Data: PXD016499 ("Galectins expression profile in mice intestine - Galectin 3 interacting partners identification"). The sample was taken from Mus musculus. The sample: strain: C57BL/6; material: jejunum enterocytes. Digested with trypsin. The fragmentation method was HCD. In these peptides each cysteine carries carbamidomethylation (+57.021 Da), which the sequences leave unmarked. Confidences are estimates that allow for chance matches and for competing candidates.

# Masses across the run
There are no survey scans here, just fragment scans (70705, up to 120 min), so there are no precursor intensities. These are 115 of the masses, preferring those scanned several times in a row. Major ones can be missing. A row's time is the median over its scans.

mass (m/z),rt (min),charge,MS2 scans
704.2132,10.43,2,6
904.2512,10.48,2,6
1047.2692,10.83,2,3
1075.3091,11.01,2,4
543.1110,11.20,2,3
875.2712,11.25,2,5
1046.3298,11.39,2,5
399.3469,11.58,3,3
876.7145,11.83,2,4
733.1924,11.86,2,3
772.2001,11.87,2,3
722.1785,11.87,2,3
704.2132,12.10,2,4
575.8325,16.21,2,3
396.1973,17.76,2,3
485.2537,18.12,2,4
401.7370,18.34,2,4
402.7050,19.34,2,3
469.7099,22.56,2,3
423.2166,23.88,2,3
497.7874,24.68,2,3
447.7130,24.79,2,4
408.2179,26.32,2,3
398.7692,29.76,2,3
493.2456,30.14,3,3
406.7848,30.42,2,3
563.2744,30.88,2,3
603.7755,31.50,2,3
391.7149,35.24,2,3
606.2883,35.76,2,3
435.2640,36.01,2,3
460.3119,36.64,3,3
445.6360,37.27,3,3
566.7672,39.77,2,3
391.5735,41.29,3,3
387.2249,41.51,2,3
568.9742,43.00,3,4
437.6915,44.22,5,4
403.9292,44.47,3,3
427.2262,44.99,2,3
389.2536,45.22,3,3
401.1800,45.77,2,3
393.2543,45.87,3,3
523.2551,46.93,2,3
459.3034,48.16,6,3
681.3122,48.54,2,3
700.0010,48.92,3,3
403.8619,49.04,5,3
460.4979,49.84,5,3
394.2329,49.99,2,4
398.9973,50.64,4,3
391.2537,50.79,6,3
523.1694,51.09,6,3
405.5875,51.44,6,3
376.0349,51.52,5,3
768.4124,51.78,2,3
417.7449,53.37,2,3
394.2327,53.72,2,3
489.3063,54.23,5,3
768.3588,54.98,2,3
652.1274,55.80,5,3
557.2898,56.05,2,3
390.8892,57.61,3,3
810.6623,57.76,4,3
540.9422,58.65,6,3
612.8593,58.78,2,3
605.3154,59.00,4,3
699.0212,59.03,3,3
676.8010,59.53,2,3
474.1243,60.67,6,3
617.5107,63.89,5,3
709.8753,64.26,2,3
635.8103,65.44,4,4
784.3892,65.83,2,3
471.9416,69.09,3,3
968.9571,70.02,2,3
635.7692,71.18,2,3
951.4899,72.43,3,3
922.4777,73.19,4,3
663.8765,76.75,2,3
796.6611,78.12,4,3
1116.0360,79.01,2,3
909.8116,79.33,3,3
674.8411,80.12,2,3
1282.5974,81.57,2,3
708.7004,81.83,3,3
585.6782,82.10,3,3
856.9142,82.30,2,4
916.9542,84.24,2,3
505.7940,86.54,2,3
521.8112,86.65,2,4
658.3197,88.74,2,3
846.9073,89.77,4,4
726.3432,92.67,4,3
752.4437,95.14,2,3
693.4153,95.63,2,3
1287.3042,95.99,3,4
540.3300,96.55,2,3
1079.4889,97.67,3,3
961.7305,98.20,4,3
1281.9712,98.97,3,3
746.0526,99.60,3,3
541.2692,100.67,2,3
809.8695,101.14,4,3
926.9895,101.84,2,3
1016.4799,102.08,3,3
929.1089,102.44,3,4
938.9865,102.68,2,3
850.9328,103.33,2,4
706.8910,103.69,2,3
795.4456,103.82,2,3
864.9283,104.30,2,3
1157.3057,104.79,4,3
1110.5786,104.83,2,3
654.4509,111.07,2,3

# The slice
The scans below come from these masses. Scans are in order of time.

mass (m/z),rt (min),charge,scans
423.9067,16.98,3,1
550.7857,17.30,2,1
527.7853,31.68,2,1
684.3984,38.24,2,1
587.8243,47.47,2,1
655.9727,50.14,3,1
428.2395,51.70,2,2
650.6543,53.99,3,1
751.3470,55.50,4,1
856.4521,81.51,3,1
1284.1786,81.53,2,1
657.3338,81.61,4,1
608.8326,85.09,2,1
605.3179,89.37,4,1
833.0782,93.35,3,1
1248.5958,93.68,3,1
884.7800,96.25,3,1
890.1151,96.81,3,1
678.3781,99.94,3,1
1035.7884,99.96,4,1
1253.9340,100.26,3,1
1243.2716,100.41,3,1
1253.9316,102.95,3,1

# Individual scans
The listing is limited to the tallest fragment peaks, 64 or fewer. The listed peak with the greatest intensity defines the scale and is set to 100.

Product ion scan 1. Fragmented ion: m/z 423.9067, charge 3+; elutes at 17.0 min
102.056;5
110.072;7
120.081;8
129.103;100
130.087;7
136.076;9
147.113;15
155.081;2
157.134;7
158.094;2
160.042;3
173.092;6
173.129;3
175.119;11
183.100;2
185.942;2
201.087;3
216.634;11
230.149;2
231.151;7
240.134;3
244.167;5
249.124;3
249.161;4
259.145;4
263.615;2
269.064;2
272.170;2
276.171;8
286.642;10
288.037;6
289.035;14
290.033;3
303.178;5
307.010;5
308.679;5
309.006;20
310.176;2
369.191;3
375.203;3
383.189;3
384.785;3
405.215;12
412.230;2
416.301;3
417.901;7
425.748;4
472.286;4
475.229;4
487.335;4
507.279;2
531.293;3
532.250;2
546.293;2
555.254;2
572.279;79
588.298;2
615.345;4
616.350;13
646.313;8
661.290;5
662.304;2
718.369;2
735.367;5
Suggested sequence: QKYPEHAIRK
Assignment confidence: 0.85
Competing matches: none in contention
Fragment matches:
* 147.11 = y1
* 416.30 = y3
* 487.34 = y4
* 244.17 = y4^2
* 425.75 = y7^2
* 507.28 = y8^2
* 259.15 = b4^2
* 646.31 = b5
* 129.10 = y1-H2O
* 130.09 = y1-NH3
* 240.13 = b2-NH3
* 120.08 = b2-H2O^2
* 383.19 = b6-H2O^2
* 417.90 = precursor-H2O^3
* 102.06 = E immonium
* 110.07 = H immonium
* 136.08 = Y immonium

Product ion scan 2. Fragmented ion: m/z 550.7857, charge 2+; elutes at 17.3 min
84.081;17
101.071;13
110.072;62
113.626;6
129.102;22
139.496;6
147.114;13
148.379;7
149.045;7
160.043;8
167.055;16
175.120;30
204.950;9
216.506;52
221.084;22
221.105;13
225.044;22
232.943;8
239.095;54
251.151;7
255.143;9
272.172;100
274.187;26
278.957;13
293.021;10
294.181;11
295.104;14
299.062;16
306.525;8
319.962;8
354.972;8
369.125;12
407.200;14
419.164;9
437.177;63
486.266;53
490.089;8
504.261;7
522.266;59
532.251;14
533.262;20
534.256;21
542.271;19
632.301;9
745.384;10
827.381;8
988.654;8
Suggested sequence: no confident match

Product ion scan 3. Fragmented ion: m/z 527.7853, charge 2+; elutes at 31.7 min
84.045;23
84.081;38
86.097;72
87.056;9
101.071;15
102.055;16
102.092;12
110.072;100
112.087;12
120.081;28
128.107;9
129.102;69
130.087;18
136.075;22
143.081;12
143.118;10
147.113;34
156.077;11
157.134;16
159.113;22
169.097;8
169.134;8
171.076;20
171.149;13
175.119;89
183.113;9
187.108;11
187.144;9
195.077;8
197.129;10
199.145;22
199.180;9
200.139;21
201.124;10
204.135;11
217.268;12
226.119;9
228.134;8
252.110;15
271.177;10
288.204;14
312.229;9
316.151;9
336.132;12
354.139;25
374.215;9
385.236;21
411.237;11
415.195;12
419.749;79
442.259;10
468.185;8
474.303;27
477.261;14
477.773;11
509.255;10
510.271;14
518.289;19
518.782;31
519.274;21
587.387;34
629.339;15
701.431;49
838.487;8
Suggested sequence: TDHNLSVLR
Assignment confidence: 0.99
Competing matches: none in contention
Fragment matches:
* 175.12 = y1
* 288.20 = y2
* 474.30 = y4
* 587.39 = y5
* 701.43 = y6
* 838.49 = y7
* 419.75 = y7^2
* 477.26 = y8^2
* 354.14 = b3
* 468.19 = b4
* 271.18 = y2-NH3
* 411.24 = y7-NH3^2
* 336.13 = b3-H2O
* 518.78 = precursor-H2O^2
* 519.27 = precursor-NH3^2
* 159.11 = internal-SV-CO
* 169.10 = internal-SV-H2O
* 183.11 = internal-LS-H2O
* 187.11 = internal-SV
* 200.14 = internal-NL-CO
* 201.12 = internal-LS
* 228.13 = internal-NL
* 252.11 = internal-HN
* 86.10 = L/I immonium
* 87.06 = N immonium
* 110.07 = H immonium
* 112.09 = R-NH3 immonium

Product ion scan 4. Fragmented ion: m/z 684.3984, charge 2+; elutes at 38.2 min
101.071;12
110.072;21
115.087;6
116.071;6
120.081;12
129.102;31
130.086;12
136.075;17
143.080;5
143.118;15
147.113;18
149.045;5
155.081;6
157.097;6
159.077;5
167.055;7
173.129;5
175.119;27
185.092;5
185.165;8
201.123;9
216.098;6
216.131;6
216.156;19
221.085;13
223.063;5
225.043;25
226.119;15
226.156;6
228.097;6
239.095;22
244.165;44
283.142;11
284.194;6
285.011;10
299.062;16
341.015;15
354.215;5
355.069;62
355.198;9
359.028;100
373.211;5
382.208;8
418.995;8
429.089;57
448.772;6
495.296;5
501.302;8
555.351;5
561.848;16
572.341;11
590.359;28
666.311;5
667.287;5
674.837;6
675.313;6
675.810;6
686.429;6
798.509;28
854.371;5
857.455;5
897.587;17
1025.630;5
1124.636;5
Suggested sequence: STGPQVILAKEPK
Assignment confidence: 0.99
Competing matches: none in contention
Fragment matches:
* 147.11 = y1
* 244.17 = y2
* 373.21 = y3
* 501.30 = y4
* 572.34 = y5
* 798.51 = y7
* 897.59 = y8
* 1025.63 = y9
* 561.85 = y10^2
* 590.36 = y11^2
* 1124.64 = b11
* 129.10 = y1-H2O
* 130.09 = y1-NH3
* 226.16 = y2-H2O
* 355.20 = y3-H2O
* 228.10 = b3-H2O
* 283.14 = internal-GPQ
* 382.21 = internal-GPQV
* 101.07 = Q immonium

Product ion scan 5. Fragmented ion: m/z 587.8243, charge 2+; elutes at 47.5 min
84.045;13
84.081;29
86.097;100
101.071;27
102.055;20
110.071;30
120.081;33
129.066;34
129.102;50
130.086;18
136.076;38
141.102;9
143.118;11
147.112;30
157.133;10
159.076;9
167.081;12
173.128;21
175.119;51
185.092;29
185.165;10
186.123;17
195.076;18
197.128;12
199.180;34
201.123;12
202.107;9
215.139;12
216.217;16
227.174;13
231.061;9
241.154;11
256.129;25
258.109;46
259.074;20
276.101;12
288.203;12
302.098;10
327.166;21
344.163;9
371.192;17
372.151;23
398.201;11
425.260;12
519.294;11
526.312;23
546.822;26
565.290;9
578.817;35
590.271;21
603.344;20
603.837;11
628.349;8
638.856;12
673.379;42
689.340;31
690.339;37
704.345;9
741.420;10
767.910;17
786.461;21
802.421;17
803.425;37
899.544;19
Suggested sequence: QM[Oxidation]LLFTHIR
Assignment confidence: 0.99
Competing matches: none in contention
Fragment matches:
* 175.12 = y1
* 288.20 = y2
* 425.26 = y3
* 526.31 = y4
* 673.38 = y5
* 786.46 = y6
* 899.54 = y7
* 276.10 = b2
* 259.07 = b2-NH3
* 101.07 = a1
* 578.82 = precursor-H2O^2
* 84.05 = Q-NH3 immonium
* 86.10 = L/I immonium
* 110.07 = H immonium
* 120.08 = F immonium

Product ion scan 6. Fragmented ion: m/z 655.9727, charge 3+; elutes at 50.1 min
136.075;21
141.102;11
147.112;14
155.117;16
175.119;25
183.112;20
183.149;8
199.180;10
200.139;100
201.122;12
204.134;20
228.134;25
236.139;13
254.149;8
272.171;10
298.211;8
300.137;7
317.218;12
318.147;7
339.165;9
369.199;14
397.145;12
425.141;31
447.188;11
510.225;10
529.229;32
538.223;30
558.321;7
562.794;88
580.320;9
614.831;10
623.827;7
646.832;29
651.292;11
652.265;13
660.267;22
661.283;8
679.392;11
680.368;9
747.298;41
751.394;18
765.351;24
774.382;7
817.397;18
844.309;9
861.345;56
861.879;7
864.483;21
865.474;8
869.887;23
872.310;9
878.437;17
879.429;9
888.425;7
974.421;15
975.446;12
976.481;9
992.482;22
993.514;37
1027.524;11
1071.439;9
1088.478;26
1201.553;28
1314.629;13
Suggested sequence: NIDDGHIININSMCGHR
Assignment confidence: 0.99
Competing matches: none in contention
Fragment matches:
* 175.12 = y1
* 369.20 = y3
* 529.23 = y4
* 660.27 = y5
* 747.30 = y6
* 861.35 = y7
* 974.42 = y8
* 1088.48 = y9
* 1201.55 = y10
* 1314.63 = y11
* 869.89 = y15^2
* 228.13 = b2
* 652.27 = b6
* 765.35 = b7
* 878.44 = b8
* 992.48 = b9
* 844.31 = y7-NH3
* 1071.44 = y9-NH3
* 975.45 = b9-NH3
* 200.14 = a2
* 425.14 = internal-DDGH

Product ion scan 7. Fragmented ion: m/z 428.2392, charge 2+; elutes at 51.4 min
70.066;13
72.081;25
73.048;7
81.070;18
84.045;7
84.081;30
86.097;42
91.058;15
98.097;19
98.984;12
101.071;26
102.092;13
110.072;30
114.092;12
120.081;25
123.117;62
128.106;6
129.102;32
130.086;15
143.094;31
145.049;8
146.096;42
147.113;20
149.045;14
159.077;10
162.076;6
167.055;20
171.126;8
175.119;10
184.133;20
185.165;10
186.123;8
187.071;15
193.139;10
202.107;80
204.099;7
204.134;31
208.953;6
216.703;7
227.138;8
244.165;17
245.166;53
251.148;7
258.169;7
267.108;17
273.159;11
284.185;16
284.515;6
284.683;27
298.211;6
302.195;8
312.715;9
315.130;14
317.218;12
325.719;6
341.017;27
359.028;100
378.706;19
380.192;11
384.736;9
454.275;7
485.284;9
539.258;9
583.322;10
Suggested sequence: [Delta:H(2)C(2)]-VFEHIGK
Assignment confidence: 0.65
Competing matches: none in contention
Fragment matches:
* 147.11 = y1
* 204.13 = y2
* 317.22 = y3
* 454.28 = y4
* 583.32 = y5
* 273.16 = b2
* 539.26 = b4
* 129.10 = y1-H2O
* 130.09 = y1-NH3
* 186.12 = y2-H2O
* 98.10 = a1
* 245.17 = a2
* 380.19 = internal-EHI
* 72.08 = V immonium
* 84.05 = E-H2O immonium
* 84.08 = K-NH3 immonium
* 86.10 = L/I immonium
* 110.07 = H immonium
* 120.08 = F immonium

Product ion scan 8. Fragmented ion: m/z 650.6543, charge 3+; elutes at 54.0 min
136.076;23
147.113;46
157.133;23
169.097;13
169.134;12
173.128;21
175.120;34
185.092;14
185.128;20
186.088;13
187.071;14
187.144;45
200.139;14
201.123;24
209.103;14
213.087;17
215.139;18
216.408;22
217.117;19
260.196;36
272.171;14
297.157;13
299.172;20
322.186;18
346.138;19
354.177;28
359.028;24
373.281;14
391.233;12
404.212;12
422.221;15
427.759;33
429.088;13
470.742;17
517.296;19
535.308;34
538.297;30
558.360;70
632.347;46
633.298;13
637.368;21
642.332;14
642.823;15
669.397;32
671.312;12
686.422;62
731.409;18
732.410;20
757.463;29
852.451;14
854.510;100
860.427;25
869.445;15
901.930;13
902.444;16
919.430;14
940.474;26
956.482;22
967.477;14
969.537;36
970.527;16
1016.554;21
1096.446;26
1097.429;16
Suggested sequence: no confident match

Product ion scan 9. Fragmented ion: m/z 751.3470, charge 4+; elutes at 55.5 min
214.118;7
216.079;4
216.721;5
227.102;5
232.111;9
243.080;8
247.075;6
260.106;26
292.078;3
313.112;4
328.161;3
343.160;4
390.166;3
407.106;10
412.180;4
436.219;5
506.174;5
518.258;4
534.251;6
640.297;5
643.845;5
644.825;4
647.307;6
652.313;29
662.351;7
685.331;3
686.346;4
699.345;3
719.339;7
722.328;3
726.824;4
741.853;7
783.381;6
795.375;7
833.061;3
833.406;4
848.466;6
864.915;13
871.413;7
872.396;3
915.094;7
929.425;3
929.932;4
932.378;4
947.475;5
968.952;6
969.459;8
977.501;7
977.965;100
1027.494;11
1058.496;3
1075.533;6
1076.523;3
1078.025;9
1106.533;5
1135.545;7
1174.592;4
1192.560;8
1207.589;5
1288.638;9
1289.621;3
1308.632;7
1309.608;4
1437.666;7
Suggested sequence: VCMDLNDTVPEYKETTEESVKETER
Assignment confidence: 0.99
Competing matches: none in contention
Fragment matches:
* 534.25 = y4
* 662.35 = y5
* 977.50 = y8
* 1106.53 = y9
* 1207.59 = y10
* 1308.63 = y11
* 1437.67 = y12
* 719.34 = y12^2
* 783.38 = y13^2
* 864.92 = y14^2
* 977.97 = y16^2
* 652.31 = y16^3
* 1027.49 = y17^2
* 685.33 = y17^3
* 1078.03 = y18^2
* 1135.55 = y19^2
* 1192.56 = y20^2
* 795.38 = y20^3
* 833.06 = y21^3
* 871.41 = y22^3
* 915.09 = y23^3
* 260.11 = b2
* 506.17 = b4
* 968.95 = y16-H2O^2
* 969.46 = y16-NH3^2
* 232.11 = a2
* 227.10 = internal-PE
* 247.08 = internal-MD
* 292.08 = internal-CM
* 343.16 = internal-DLN
* 390.17 = internal-PEY
* 407.11 = internal-CMD
* 518.26 = internal-PEYK
* 647.31 = internal-PEYKE

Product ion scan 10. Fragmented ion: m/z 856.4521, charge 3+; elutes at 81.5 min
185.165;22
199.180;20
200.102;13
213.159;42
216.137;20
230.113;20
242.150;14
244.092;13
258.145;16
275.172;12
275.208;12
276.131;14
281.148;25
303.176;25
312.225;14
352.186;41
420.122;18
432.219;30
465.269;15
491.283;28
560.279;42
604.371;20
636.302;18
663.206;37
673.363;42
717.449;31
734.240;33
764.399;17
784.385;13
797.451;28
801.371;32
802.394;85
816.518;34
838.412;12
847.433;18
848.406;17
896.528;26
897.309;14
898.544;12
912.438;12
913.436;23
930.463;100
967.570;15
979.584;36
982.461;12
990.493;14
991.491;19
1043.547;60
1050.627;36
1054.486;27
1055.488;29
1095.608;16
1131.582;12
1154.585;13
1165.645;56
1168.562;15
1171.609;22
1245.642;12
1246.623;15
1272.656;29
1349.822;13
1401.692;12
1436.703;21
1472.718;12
Suggested sequence: VLVTQQQVAQAETQLQELQEQR
Assignment confidence: 0.99
Competing matches: none in contention
Fragment matches:
* 303.18 = y2
* 432.22 = y3
* 560.28 = y4
* 673.36 = y5
* 802.39 = y6
* 930.46 = y7
* 1043.55 = y8
* 1171.61 = y9
* 1272.66 = y10
* 1401.69 = y11
* 1472.72 = y12
* 213.16 = b2
* 312.23 = b3
* 797.45 = b7
* 896.53 = b8
* 967.57 = b9
* 1095.61 = b10
* 784.39 = y6-H2O
* 912.44 = y7-H2O
* 913.44 = y7-NH3
* 1154.59 = y9-NH3
* 185.17 = a2
* 200.10 = internal-AQ
* 230.11 = internal-TQ
* 242.15 = internal-QL

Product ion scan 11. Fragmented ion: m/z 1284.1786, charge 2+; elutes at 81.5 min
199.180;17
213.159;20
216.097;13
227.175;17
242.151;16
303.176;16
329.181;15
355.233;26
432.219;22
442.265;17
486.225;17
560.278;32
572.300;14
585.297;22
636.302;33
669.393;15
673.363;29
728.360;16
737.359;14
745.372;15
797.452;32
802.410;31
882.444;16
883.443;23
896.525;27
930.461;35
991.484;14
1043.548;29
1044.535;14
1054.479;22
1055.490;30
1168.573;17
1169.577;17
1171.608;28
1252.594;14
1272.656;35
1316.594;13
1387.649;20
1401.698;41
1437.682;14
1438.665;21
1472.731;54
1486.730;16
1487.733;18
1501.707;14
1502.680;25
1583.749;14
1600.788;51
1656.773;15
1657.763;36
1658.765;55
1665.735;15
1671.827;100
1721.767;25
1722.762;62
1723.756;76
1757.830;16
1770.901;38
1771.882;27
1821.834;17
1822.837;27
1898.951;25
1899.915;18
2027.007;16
The same neutral mass as scan 10, at another charge and at about the same time. Recurring here: that scan's y5, y6, y7, y8, y9, y10, y11 and y12.
Suggested sequence: VLVTQQQVAQAETQLQELQEQR
Assignment confidence: 0.99
Competing matches: none in contention
Fragment matches:
* 303.18 = y2
* 432.22 = y3
* 560.28 = y4
* 673.36 = y5
* 802.41 = y6
* 930.46 = y7
* 1043.55 = y8
* 1171.61 = y9
* 1272.66 = y10
* 1401.70 = y11
* 1472.73 = y12
* 1600.79 = y13
* 1671.83 = y14
* 1770.90 = y15
* 1898.95 = y16
* 2027.01 = y17
* 213.16 = b2
* 669.39 = b6
* 797.45 = b7
* 896.53 = b8
* 728.36 = y12-NH3^2
* 1583.75 = y13-NH3
* 1169.58 = y20-NH3^2
* 242.15 = internal-QL
* 329.18 = internal-VTQ
Further peaks fit a co-eluting peptide: ILQSSSEVGYDAM[Oxidation]LGDFVNM[Oxidation]VEK (2+), giving b2 227.18, b3 355.23, b4 442.27, y5 636.30, b7 745.37, y7 882.44

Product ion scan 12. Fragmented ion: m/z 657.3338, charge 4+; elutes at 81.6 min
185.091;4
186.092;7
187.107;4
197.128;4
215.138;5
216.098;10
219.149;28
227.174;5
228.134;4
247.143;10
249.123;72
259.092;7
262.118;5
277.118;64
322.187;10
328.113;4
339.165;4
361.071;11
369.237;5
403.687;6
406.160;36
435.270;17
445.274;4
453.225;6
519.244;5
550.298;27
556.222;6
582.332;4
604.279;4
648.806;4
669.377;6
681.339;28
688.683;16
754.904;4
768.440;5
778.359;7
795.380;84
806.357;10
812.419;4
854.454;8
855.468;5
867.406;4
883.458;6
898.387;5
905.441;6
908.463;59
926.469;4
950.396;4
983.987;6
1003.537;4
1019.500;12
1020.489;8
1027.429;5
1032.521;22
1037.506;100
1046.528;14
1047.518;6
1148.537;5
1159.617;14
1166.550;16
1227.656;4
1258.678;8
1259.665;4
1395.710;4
Suggested sequence: VFNTTPDDLDLHVIYDVSHNIAK
Assignment confidence: 0.99
Competing matches: none in contention
Fragment matches:
* 445.27 = y4
* 582.33 = y5
* 669.38 = y6
* 768.44 = y7
* 883.46 = y8
* 1046.53 = y9
* 1159.62 = y10
* 1258.68 = y11
* 1395.71 = y12
* 754.90 = y13^2
* 812.42 = y14^2
* 926.47 = y16^2
* 983.99 = y17^2
* 1032.52 = y18^2
* 688.68 = y18^3
* 247.14 = b2
* 1148.54 = b20^2
* 219.15 = a2
Further peaks fit a co-eluting peptide: FEELNMDLFR (2+), giving b2 277.12, y2 322.19, b3 406.16, y3 435.27, b4 519.24, y4 550.30, y5 681.34, y6 795.38, y7 908.46, y8 1037.51, y9 1166.55

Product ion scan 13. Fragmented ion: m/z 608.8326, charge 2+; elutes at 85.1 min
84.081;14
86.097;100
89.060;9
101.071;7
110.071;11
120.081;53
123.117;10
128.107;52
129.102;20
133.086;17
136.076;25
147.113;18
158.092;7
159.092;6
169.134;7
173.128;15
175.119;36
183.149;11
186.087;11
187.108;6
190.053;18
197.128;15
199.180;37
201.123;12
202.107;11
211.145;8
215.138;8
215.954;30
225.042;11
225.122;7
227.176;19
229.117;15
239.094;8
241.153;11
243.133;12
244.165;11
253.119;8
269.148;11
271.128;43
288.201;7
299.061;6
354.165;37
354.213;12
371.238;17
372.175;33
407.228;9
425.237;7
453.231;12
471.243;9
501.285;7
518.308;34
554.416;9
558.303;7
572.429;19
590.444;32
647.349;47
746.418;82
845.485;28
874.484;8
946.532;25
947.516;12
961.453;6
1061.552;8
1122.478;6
Suggested sequence: [Acetyl]-LDTVVEFPVR
Assignment confidence: 0.85
Competing matches: none in contention
Fragment matches:
* 175.12 = y1
* 371.24 = y3
* 518.31 = y4
* 647.35 = y5
* 746.42 = y6
* 845.49 = y7
* 946.53 = y8
* 1061.55 = y9
* 271.13 = b2
* 372.18 = b3
* 471.24 = b4
* 158.09 = y1-NH3
* 354.21 = y3-NH3
* 501.29 = y4-NH3
* 253.12 = b2-H2O
* 354.17 = b3-H2O
* 453.23 = b4-H2O
* 128.11 = a1
* 243.13 = a2
* 169.13 = internal-PV-CO
* 173.13 = internal-TV-CO
* 197.13 = internal-PV
* 201.12 = internal-TV
* 229.12 = internal-VE
* 86.10 = L/I immonium
* 120.08 = F immonium

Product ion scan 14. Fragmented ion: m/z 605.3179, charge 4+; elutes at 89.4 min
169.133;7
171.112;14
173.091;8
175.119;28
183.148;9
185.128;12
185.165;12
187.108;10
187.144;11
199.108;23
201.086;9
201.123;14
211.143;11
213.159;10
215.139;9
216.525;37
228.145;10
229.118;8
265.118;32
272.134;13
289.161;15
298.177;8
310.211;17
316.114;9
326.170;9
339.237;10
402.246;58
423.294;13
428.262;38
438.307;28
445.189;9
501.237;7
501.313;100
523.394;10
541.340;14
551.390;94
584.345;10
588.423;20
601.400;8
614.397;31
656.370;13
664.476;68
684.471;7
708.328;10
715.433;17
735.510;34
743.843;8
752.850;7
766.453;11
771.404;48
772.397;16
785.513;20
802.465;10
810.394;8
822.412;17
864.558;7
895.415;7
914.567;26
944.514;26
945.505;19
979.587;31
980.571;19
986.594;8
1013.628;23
Suggested sequence: unassigned

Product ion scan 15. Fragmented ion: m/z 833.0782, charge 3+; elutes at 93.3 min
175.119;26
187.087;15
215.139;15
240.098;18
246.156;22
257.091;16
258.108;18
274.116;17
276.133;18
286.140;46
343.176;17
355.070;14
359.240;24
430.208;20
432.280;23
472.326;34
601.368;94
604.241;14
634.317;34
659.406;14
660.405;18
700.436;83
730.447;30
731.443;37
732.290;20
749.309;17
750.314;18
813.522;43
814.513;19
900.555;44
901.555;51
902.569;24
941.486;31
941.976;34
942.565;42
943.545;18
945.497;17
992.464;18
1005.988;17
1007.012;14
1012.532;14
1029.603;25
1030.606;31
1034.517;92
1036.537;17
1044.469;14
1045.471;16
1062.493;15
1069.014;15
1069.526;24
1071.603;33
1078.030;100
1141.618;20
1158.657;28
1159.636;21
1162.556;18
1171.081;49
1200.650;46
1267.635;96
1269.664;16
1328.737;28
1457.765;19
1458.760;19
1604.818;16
Suggested sequence: GVWSGEYNFEKEEELVELLAR
Assignment confidence: 0.99
Competing matches: none in contention
Fragment matches:
* 175.12 = y1
* 246.16 = y2
* 359.24 = y3
* 472.33 = y4
* 601.37 = y5
* 700.44 = y6
* 813.52 = y7
* 942.57 = y8
* 1071.60 = y9
* 1200.65 = y10
* 1328.74 = y11
* 941.49 = y15^2
* 1034.52 = y17^2
* 1078.03 = y18^2
* 1171.08 = y19^2
* 343.18 = b3
* 430.21 = b4
* 1069.01 = y18-H2O^2
* 1069.53 = y18-NH3^2
* 1162.56 = y19-NH3^2

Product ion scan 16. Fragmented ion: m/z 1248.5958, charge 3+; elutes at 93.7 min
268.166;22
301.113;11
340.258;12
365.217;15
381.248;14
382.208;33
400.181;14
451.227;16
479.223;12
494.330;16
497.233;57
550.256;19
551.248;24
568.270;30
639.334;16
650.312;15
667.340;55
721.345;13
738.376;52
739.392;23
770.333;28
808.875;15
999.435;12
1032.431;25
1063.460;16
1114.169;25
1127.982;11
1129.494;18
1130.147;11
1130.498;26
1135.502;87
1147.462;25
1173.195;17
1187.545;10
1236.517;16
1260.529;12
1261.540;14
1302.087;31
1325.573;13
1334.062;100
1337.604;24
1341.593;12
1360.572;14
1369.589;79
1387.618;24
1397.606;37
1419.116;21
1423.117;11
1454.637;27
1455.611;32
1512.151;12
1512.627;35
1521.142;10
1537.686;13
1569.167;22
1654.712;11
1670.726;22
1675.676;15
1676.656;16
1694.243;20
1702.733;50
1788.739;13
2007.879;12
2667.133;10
Suggested sequence: ILIPGINDAVAPVTDEEHALYDHIDFDM[Oxidation]EEFAK
Assignment confidence: 0.99
Competing matches: none in contention
Fragment matches:
* 365.22 = y3
* 770.33 = y6
* 1032.43 = y8
* 1147.46 = y9
* 1260.53 = y10
* 1397.61 = y11
* 1512.63 = y12
* 1675.68 = y13
* 1788.74 = y14
* 1063.46 = y17^2
* 1127.98 = y18^2
* 2667.13 = y22
* 1334.06 = y22^2
* 1369.59 = y23^2
* 1419.12 = y24^2
* 1454.64 = y25^2
* 1512.15 = y26^2
* 1569.17 = y27^2
* 1702.73 = y30^2
* 1135.50 = y30^3
* 1173.20 = y31^3
* 340.26 = b3
* 494.33 = b5
* 1325.57 = y22-NH3^2
* 1360.57 = y23-H2O^2
* 1694.24 = y30-NH3^2
* 268.17 = internal-IPG
* 301.11 = internal-NDA
* 381.25 = internal-LIPG
* 382.21 = internal-PGIN
* 400.18 = internal-GIND
* 451.23 = internal-EHAL
* 497.23 = internal-PGIND
* 568.27 = internal-PGINDA
* 1261.54 = y10+i

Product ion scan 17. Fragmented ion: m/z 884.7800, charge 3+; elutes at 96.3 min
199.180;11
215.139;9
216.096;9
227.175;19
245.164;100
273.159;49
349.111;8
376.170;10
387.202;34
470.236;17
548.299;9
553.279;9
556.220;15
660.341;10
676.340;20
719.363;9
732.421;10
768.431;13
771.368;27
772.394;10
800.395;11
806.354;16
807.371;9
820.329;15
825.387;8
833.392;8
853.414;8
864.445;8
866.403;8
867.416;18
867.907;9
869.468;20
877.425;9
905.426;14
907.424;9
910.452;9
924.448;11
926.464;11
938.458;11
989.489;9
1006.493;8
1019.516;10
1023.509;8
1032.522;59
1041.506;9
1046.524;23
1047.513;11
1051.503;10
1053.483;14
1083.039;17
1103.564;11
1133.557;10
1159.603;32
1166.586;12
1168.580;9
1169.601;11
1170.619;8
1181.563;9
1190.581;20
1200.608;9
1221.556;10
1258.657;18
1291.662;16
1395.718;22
Suggested sequence: [Delta:H(2)C(2)]-VFNTTPDDLDLHVIYDVSHNIAK
Assignment confidence: 0.35
Competing matches: none in contention
Fragment matches:
* 768.43 = y7
* 1046.52 = y9
* 1159.60 = y10
* 1258.66 = y11
* 1395.72 = y12
* 926.46 = y16^2
* 1032.52 = y18^2
* 1083.04 = y19^2
* 1133.56 = y20^2
* 1190.58 = y21^2
* 273.16 = b2
* 387.20 = b3
* 1023.51 = y18-H2O^2
* 1181.56 = y21-H2O^2
* 470.24 = b4-H2O
* 245.16 = a2
* 216.10 = internal-NT
* 556.22 = internal-PDDLD

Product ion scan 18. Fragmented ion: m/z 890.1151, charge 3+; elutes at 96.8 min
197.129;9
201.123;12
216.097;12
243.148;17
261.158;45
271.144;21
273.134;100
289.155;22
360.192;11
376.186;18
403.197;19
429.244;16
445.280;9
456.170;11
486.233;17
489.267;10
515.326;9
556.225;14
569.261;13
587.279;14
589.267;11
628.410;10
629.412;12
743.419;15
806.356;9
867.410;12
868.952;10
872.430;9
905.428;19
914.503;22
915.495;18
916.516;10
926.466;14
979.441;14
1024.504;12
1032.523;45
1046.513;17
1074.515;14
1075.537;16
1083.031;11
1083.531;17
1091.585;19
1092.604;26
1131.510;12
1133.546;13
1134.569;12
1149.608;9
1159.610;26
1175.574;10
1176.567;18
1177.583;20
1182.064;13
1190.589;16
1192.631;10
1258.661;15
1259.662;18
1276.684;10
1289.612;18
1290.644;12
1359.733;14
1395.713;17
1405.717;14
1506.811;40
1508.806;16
Relative to scan 12, the neutral mass is about 42.02 Da heavier. The peaks in common include scan 12's y4, y9, y10, y11, y12, y16^2 and y18^2. Shifted by that mass: scan 12's b2 to 289.16.
Suggested sequence: [Acetyl]-VFNTTPDDLDLHVIYDVSHNIAK
Assignment confidence: 0.70
Competing matches: none in contention
Fragment matches:
* 445.28 = y4
* 1046.51 = y9
* 1159.61 = y10
* 1258.66 = y11
* 1395.71 = y12
* 1508.81 = y13
* 868.95 = y15^2
* 926.47 = y16^2
* 1032.52 = y18^2
* 1083.03 = y19^2
* 1133.55 = y20^2
* 1190.59 = y21^2
* 289.16 = b2
* 403.20 = b3
* 201.12 = y2-NH3
* 1074.52 = y19-NH3^2
* 1182.06 = y21-NH3^2
* 271.14 = b2-H2O
* 486.23 = b4-H2O
* 587.28 = b5-H2O
* 261.16 = a2
* 556.23 = internal-PDDLD
* 1083.53 = y19^2+i
* 1259.66 = y11+i

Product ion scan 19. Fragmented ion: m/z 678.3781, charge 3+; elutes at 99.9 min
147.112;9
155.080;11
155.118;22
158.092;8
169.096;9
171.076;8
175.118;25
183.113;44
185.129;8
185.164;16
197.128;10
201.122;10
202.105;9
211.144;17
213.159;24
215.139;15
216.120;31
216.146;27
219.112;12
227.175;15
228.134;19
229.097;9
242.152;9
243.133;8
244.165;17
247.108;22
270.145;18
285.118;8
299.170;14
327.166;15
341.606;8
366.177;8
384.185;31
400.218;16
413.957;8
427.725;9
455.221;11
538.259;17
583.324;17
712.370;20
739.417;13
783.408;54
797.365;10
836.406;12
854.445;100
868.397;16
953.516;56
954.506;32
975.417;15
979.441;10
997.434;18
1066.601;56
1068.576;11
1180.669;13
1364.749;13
Suggested sequence: [Delta:H(2)C(2)]-VGSGGATLNALLVAAEHLSAR
Assignment confidence: 0.85
Competing matches: none in contention
Fragment matches:
* 175.12 = y1
* 583.32 = y5
* 712.37 = y6
* 427.73 = y8^2
* 953.52 = y9
* 1066.60 = y10
* 1364.75 = y13
* 739.42 = y14^2
* 954.51 = y20^2
* 183.11 = b2
* 270.15 = b3
* 327.17 = b4
* 384.19 = b5
* 455.22 = b6
* 783.41 = b9
* 854.45 = b10
* 158.09 = y1-NH3
* 366.18 = b5-H2O
* 538.26 = b7-H2O
* 155.12 = a2
* 242.15 = a3
* 299.17 = a4
* 185.13 = internal-AL
* 185.16 = internal-LV-CO
* 197.13 = internal-TL-H2O
* 201.12 = internal-LS
* 213.16 = internal-LV
* 215.14 = internal-TL
* 227.18 = internal-LL
* 228.13 = internal-LN
* 400.22 = internal-ATLN

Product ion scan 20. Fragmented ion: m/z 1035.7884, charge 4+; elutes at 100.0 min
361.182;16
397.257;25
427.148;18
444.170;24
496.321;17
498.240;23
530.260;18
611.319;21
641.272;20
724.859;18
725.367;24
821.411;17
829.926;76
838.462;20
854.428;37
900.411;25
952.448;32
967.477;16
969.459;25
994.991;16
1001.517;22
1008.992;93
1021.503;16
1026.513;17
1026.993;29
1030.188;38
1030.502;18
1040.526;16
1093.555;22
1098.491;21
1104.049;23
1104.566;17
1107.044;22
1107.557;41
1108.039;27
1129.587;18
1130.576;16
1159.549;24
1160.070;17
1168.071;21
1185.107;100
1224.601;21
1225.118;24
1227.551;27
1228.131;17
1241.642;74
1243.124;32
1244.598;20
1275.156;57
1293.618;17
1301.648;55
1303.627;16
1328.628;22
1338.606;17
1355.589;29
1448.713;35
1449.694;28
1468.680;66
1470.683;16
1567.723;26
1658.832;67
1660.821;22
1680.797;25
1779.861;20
Suggested sequence: AFITHGGTN[Deamidated]GIYEAIYHGIPVVGIPLFGDQYDNIVHLK
Assignment confidence: 0.75
Competing matches: none in contention
Fragment matches:
* 397.26 = y3
* 496.32 = y4
* 838.46 = y7
* 1129.59 = y9
* 1301.65 = y11
* 1448.71 = y12
* 724.86 = y12^2
* 1658.83 = y14
* 829.93 = y14^2
* 900.41 = b9
* 952.45 = b18^2
* 1008.99 = b19^2
* 1107.04 = b21^2
* 1185.11 = b23^2
* 1241.64 = b24^2
* 821.41 = y14-NH3^2
* 530.26 = internal-PLFGD
* 725.37 = y12^2+i

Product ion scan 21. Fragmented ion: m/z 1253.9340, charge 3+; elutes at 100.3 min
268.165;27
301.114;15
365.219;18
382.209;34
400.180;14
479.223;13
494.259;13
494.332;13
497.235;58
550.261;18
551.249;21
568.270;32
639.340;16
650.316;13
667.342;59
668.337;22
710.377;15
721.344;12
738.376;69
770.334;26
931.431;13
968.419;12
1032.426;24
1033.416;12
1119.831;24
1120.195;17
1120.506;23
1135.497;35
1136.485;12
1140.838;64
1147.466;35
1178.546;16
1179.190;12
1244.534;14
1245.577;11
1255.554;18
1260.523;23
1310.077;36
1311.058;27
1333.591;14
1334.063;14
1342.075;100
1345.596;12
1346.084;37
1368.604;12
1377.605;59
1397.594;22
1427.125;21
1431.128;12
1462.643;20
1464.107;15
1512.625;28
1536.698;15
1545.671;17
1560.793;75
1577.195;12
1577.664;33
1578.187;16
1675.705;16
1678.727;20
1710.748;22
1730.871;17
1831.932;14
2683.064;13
Compared with scan 16, the neutral mass is about 16.01 Da heavier. Shared peaks include scan 16's y3, y6, y8, y9, y10, y11, y12 and y13. Moved by the same mass, divided by the ion's charge: scan 16's y22^2 to 1342.08, y23^2 to 1377.61, y24^2 to 1427.13, y25^2 to 1462.64, y27^2 to 1577.20.
Suggested sequence: ILIPGINDAVAPVTDEEH[Oxidation]ALYDHIDFDM[Oxidation]EEFAK
Assignment confidence: 0.65
Competing matches: ILIPGINDAVAP[Oxidation]VTDEEHALYDHIDFDM[Oxidation]EEFAK - 0.10
Same sequence; the site is what is uncertain.
Fragment matches (best match):
* 365.22 = y3
* 494.26 = y4
* 770.33 = y6
* 1032.43 = y8
* 1147.47 = y9
* 1260.52 = y10
* 1397.59 = y11
* 1512.63 = y12
* 1675.71 = y13
* 1342.08 = y22^2
* 1377.61 = y23^2
* 1427.13 = y24^2
* 1462.64 = y25^2
* 1577.20 = y27^2
* 1710.75 = y30^2
* 1140.84 = y30^3
* 494.33 = b5
* 1310.08 = y22-CH4SO^2
* 1333.59 = y22-NH3^2
* 1345.60 = y23-CH4SO^2
* 1368.60 = y23-H2O^2
* 1730.87 = b17-NH3
* 268.17 = internal-IPG
* 301.11 = internal-NDA
* 382.21 = internal-PGIN
* 400.18 = internal-GIND
* 497.24 = internal-PGIND
* 568.27 = internal-PGINDA

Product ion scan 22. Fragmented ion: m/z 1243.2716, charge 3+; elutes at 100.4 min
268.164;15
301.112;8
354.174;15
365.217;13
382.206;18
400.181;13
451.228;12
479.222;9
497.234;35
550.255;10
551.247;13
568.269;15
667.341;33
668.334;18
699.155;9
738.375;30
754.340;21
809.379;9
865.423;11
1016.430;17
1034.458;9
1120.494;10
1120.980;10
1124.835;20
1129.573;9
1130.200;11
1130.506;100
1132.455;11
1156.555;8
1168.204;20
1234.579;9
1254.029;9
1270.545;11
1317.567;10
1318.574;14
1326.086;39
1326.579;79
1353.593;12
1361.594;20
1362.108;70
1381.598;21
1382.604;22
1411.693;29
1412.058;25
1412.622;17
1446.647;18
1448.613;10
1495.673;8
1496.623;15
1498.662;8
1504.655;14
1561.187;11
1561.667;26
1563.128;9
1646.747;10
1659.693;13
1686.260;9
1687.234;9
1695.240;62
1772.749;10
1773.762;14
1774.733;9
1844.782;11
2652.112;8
Relative to scan 16, the neutral mass is about 15.97 Da lighter. Shared peaks include that scan's y3. Moved by the same mass, divided by the ion's charge: scan 16's y12 to 1496.62, y13 to 1659.69, y14 to 1772.75, y22^2 to 1326.09, y23^2 to 1361.59.
Suggested sequence: ILIPGINDAVAPVTDEEHALYDHIDFDMEEFAK
Assignment confidence: 0.90
Competing matches: none in contention
Fragment matches:
* 365.22 = y3
* 754.34 = y6
* 1016.43 = y8
* 1381.60 = y11
* 1496.62 = y12
* 1659.69 = y13
* 1772.75 = y14
* 1326.09 = y22^2
* 1361.59 = y23^2
* 1446.65 = y25^2
* 1561.19 = y27^2
* 1317.57 = y22-NH3^2
* 1686.26 = y30-NH3^2
* 1326.58 = y22^2+i
* 1382.60 = y11+i
* 1773.76 = y14+i

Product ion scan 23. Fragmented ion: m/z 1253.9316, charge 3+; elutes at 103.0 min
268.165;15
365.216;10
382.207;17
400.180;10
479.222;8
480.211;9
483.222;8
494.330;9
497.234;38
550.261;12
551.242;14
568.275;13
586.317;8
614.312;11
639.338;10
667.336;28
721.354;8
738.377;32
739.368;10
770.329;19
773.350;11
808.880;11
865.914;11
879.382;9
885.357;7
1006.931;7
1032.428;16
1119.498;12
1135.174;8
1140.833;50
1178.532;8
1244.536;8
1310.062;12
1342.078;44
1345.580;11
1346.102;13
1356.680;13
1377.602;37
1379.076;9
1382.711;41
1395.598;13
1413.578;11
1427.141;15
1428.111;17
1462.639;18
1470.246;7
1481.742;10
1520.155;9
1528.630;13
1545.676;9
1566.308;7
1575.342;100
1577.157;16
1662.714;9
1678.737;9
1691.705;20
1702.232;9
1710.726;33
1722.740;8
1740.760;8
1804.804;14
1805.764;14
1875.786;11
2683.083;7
Compared with scan 16, this peptide measures about 16.01 Da heavier. Recurring here: that scan's b5, y3, y6 and y8. Moved by the same mass, divided by the ion's charge: that scan's y12 to 1528.63, y13 to 1691.71, y22^2 to 1342.08, y23^2 to 1377.60, y24^2 to 1427.14.
Suggested sequence: ILIPGINDAVAPVTDEEHALYDH[Oxidation]IDFDM[Oxidation]EEFAK
Assignment confidence: 0.70
Competing matches: none in contention
Fragment matches:
* 365.22 = y3
* 770.33 = y6
* 885.36 = y7
* 1032.43 = y8
* 1413.58 = y11
* 1528.63 = y12
* 1691.71 = y13
* 1804.80 = y14
* 1875.79 = y15
* 1006.93 = y16^2
* 2683.08 = y22
* 1342.08 = y22^2
* 1377.60 = y23^2
* 1427.14 = y24^2
* 1462.64 = y25^2
* 1520.16 = y26^2
* 1577.16 = y27^2
* 1710.73 = y30^2
* 1140.83 = y30^3
* 1178.53 = y31^3
* 494.33 = b5
* 1395.60 = y11-H2O
* 1740.76 = y14-CH4SO
* 1702.23 = y30-NH3^2
* 268.17 = internal-IPG
* 382.21 = internal-PGIN
* 400.18 = internal-GIND
* 497.23 = internal-PGIND

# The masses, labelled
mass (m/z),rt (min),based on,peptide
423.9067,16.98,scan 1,QKYPEHAIRK
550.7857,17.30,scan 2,unlabelled
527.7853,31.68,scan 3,TDHNLSVLR
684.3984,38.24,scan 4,STGPQVILAKEPK
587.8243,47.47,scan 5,QM[Oxidation]LLFTHIR
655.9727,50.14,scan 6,NIDDGHIININSMCGHR
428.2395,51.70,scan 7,[Delta:H(2)C(2)]-VFEHIGK (uncertain)
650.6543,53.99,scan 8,unlabelled
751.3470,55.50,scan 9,VCMDLNDTVPEYKETTEESVKETER
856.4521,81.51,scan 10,VLVTQQQVAQAETQLQELQEQR
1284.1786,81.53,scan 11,VLVTQQQVAQAETQLQELQEQR
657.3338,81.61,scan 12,VFNTTPDDLDLHVIYDVSHNIAK
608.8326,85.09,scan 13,[Acetyl]-LDTVVEFPVR
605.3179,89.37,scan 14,unlabelled
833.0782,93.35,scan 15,GVWSGEYNFEKEEELVELLAR
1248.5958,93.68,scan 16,ILIPGINDAVAPVTDEEHALYDHIDFDM[Oxidation]EEFAK
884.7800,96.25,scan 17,[Delta:H(2)C(2)]-VFNTTPDDLDLHVIYDVSHNIAK (only a guess)
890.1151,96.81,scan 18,[Acetyl]-VFNTTPDDLDLHVIYDVSHNIAK (uncertain)
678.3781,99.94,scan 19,[Delta:H(2)C(2)]-VGSGGATLNALLVAAEHLSAR
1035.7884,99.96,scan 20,AFITHGGTN[Deamidated]GIYEAIYHGIPVVGIPLFGDQYDNIVHLK (uncertain)
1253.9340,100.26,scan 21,ILIPGINDAVAPVTDEEH[Oxidation]ALYDHIDFDM[Oxidation]EEFAK (uncertain)
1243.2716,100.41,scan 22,ILIPGINDAVAPVTDEEHALYDHIDFDMEEFAK
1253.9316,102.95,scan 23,ILIPGINDAVAPVTDEEHALYDH[Oxidation]IDFDM[Oxidation]EEFAK (uncertain)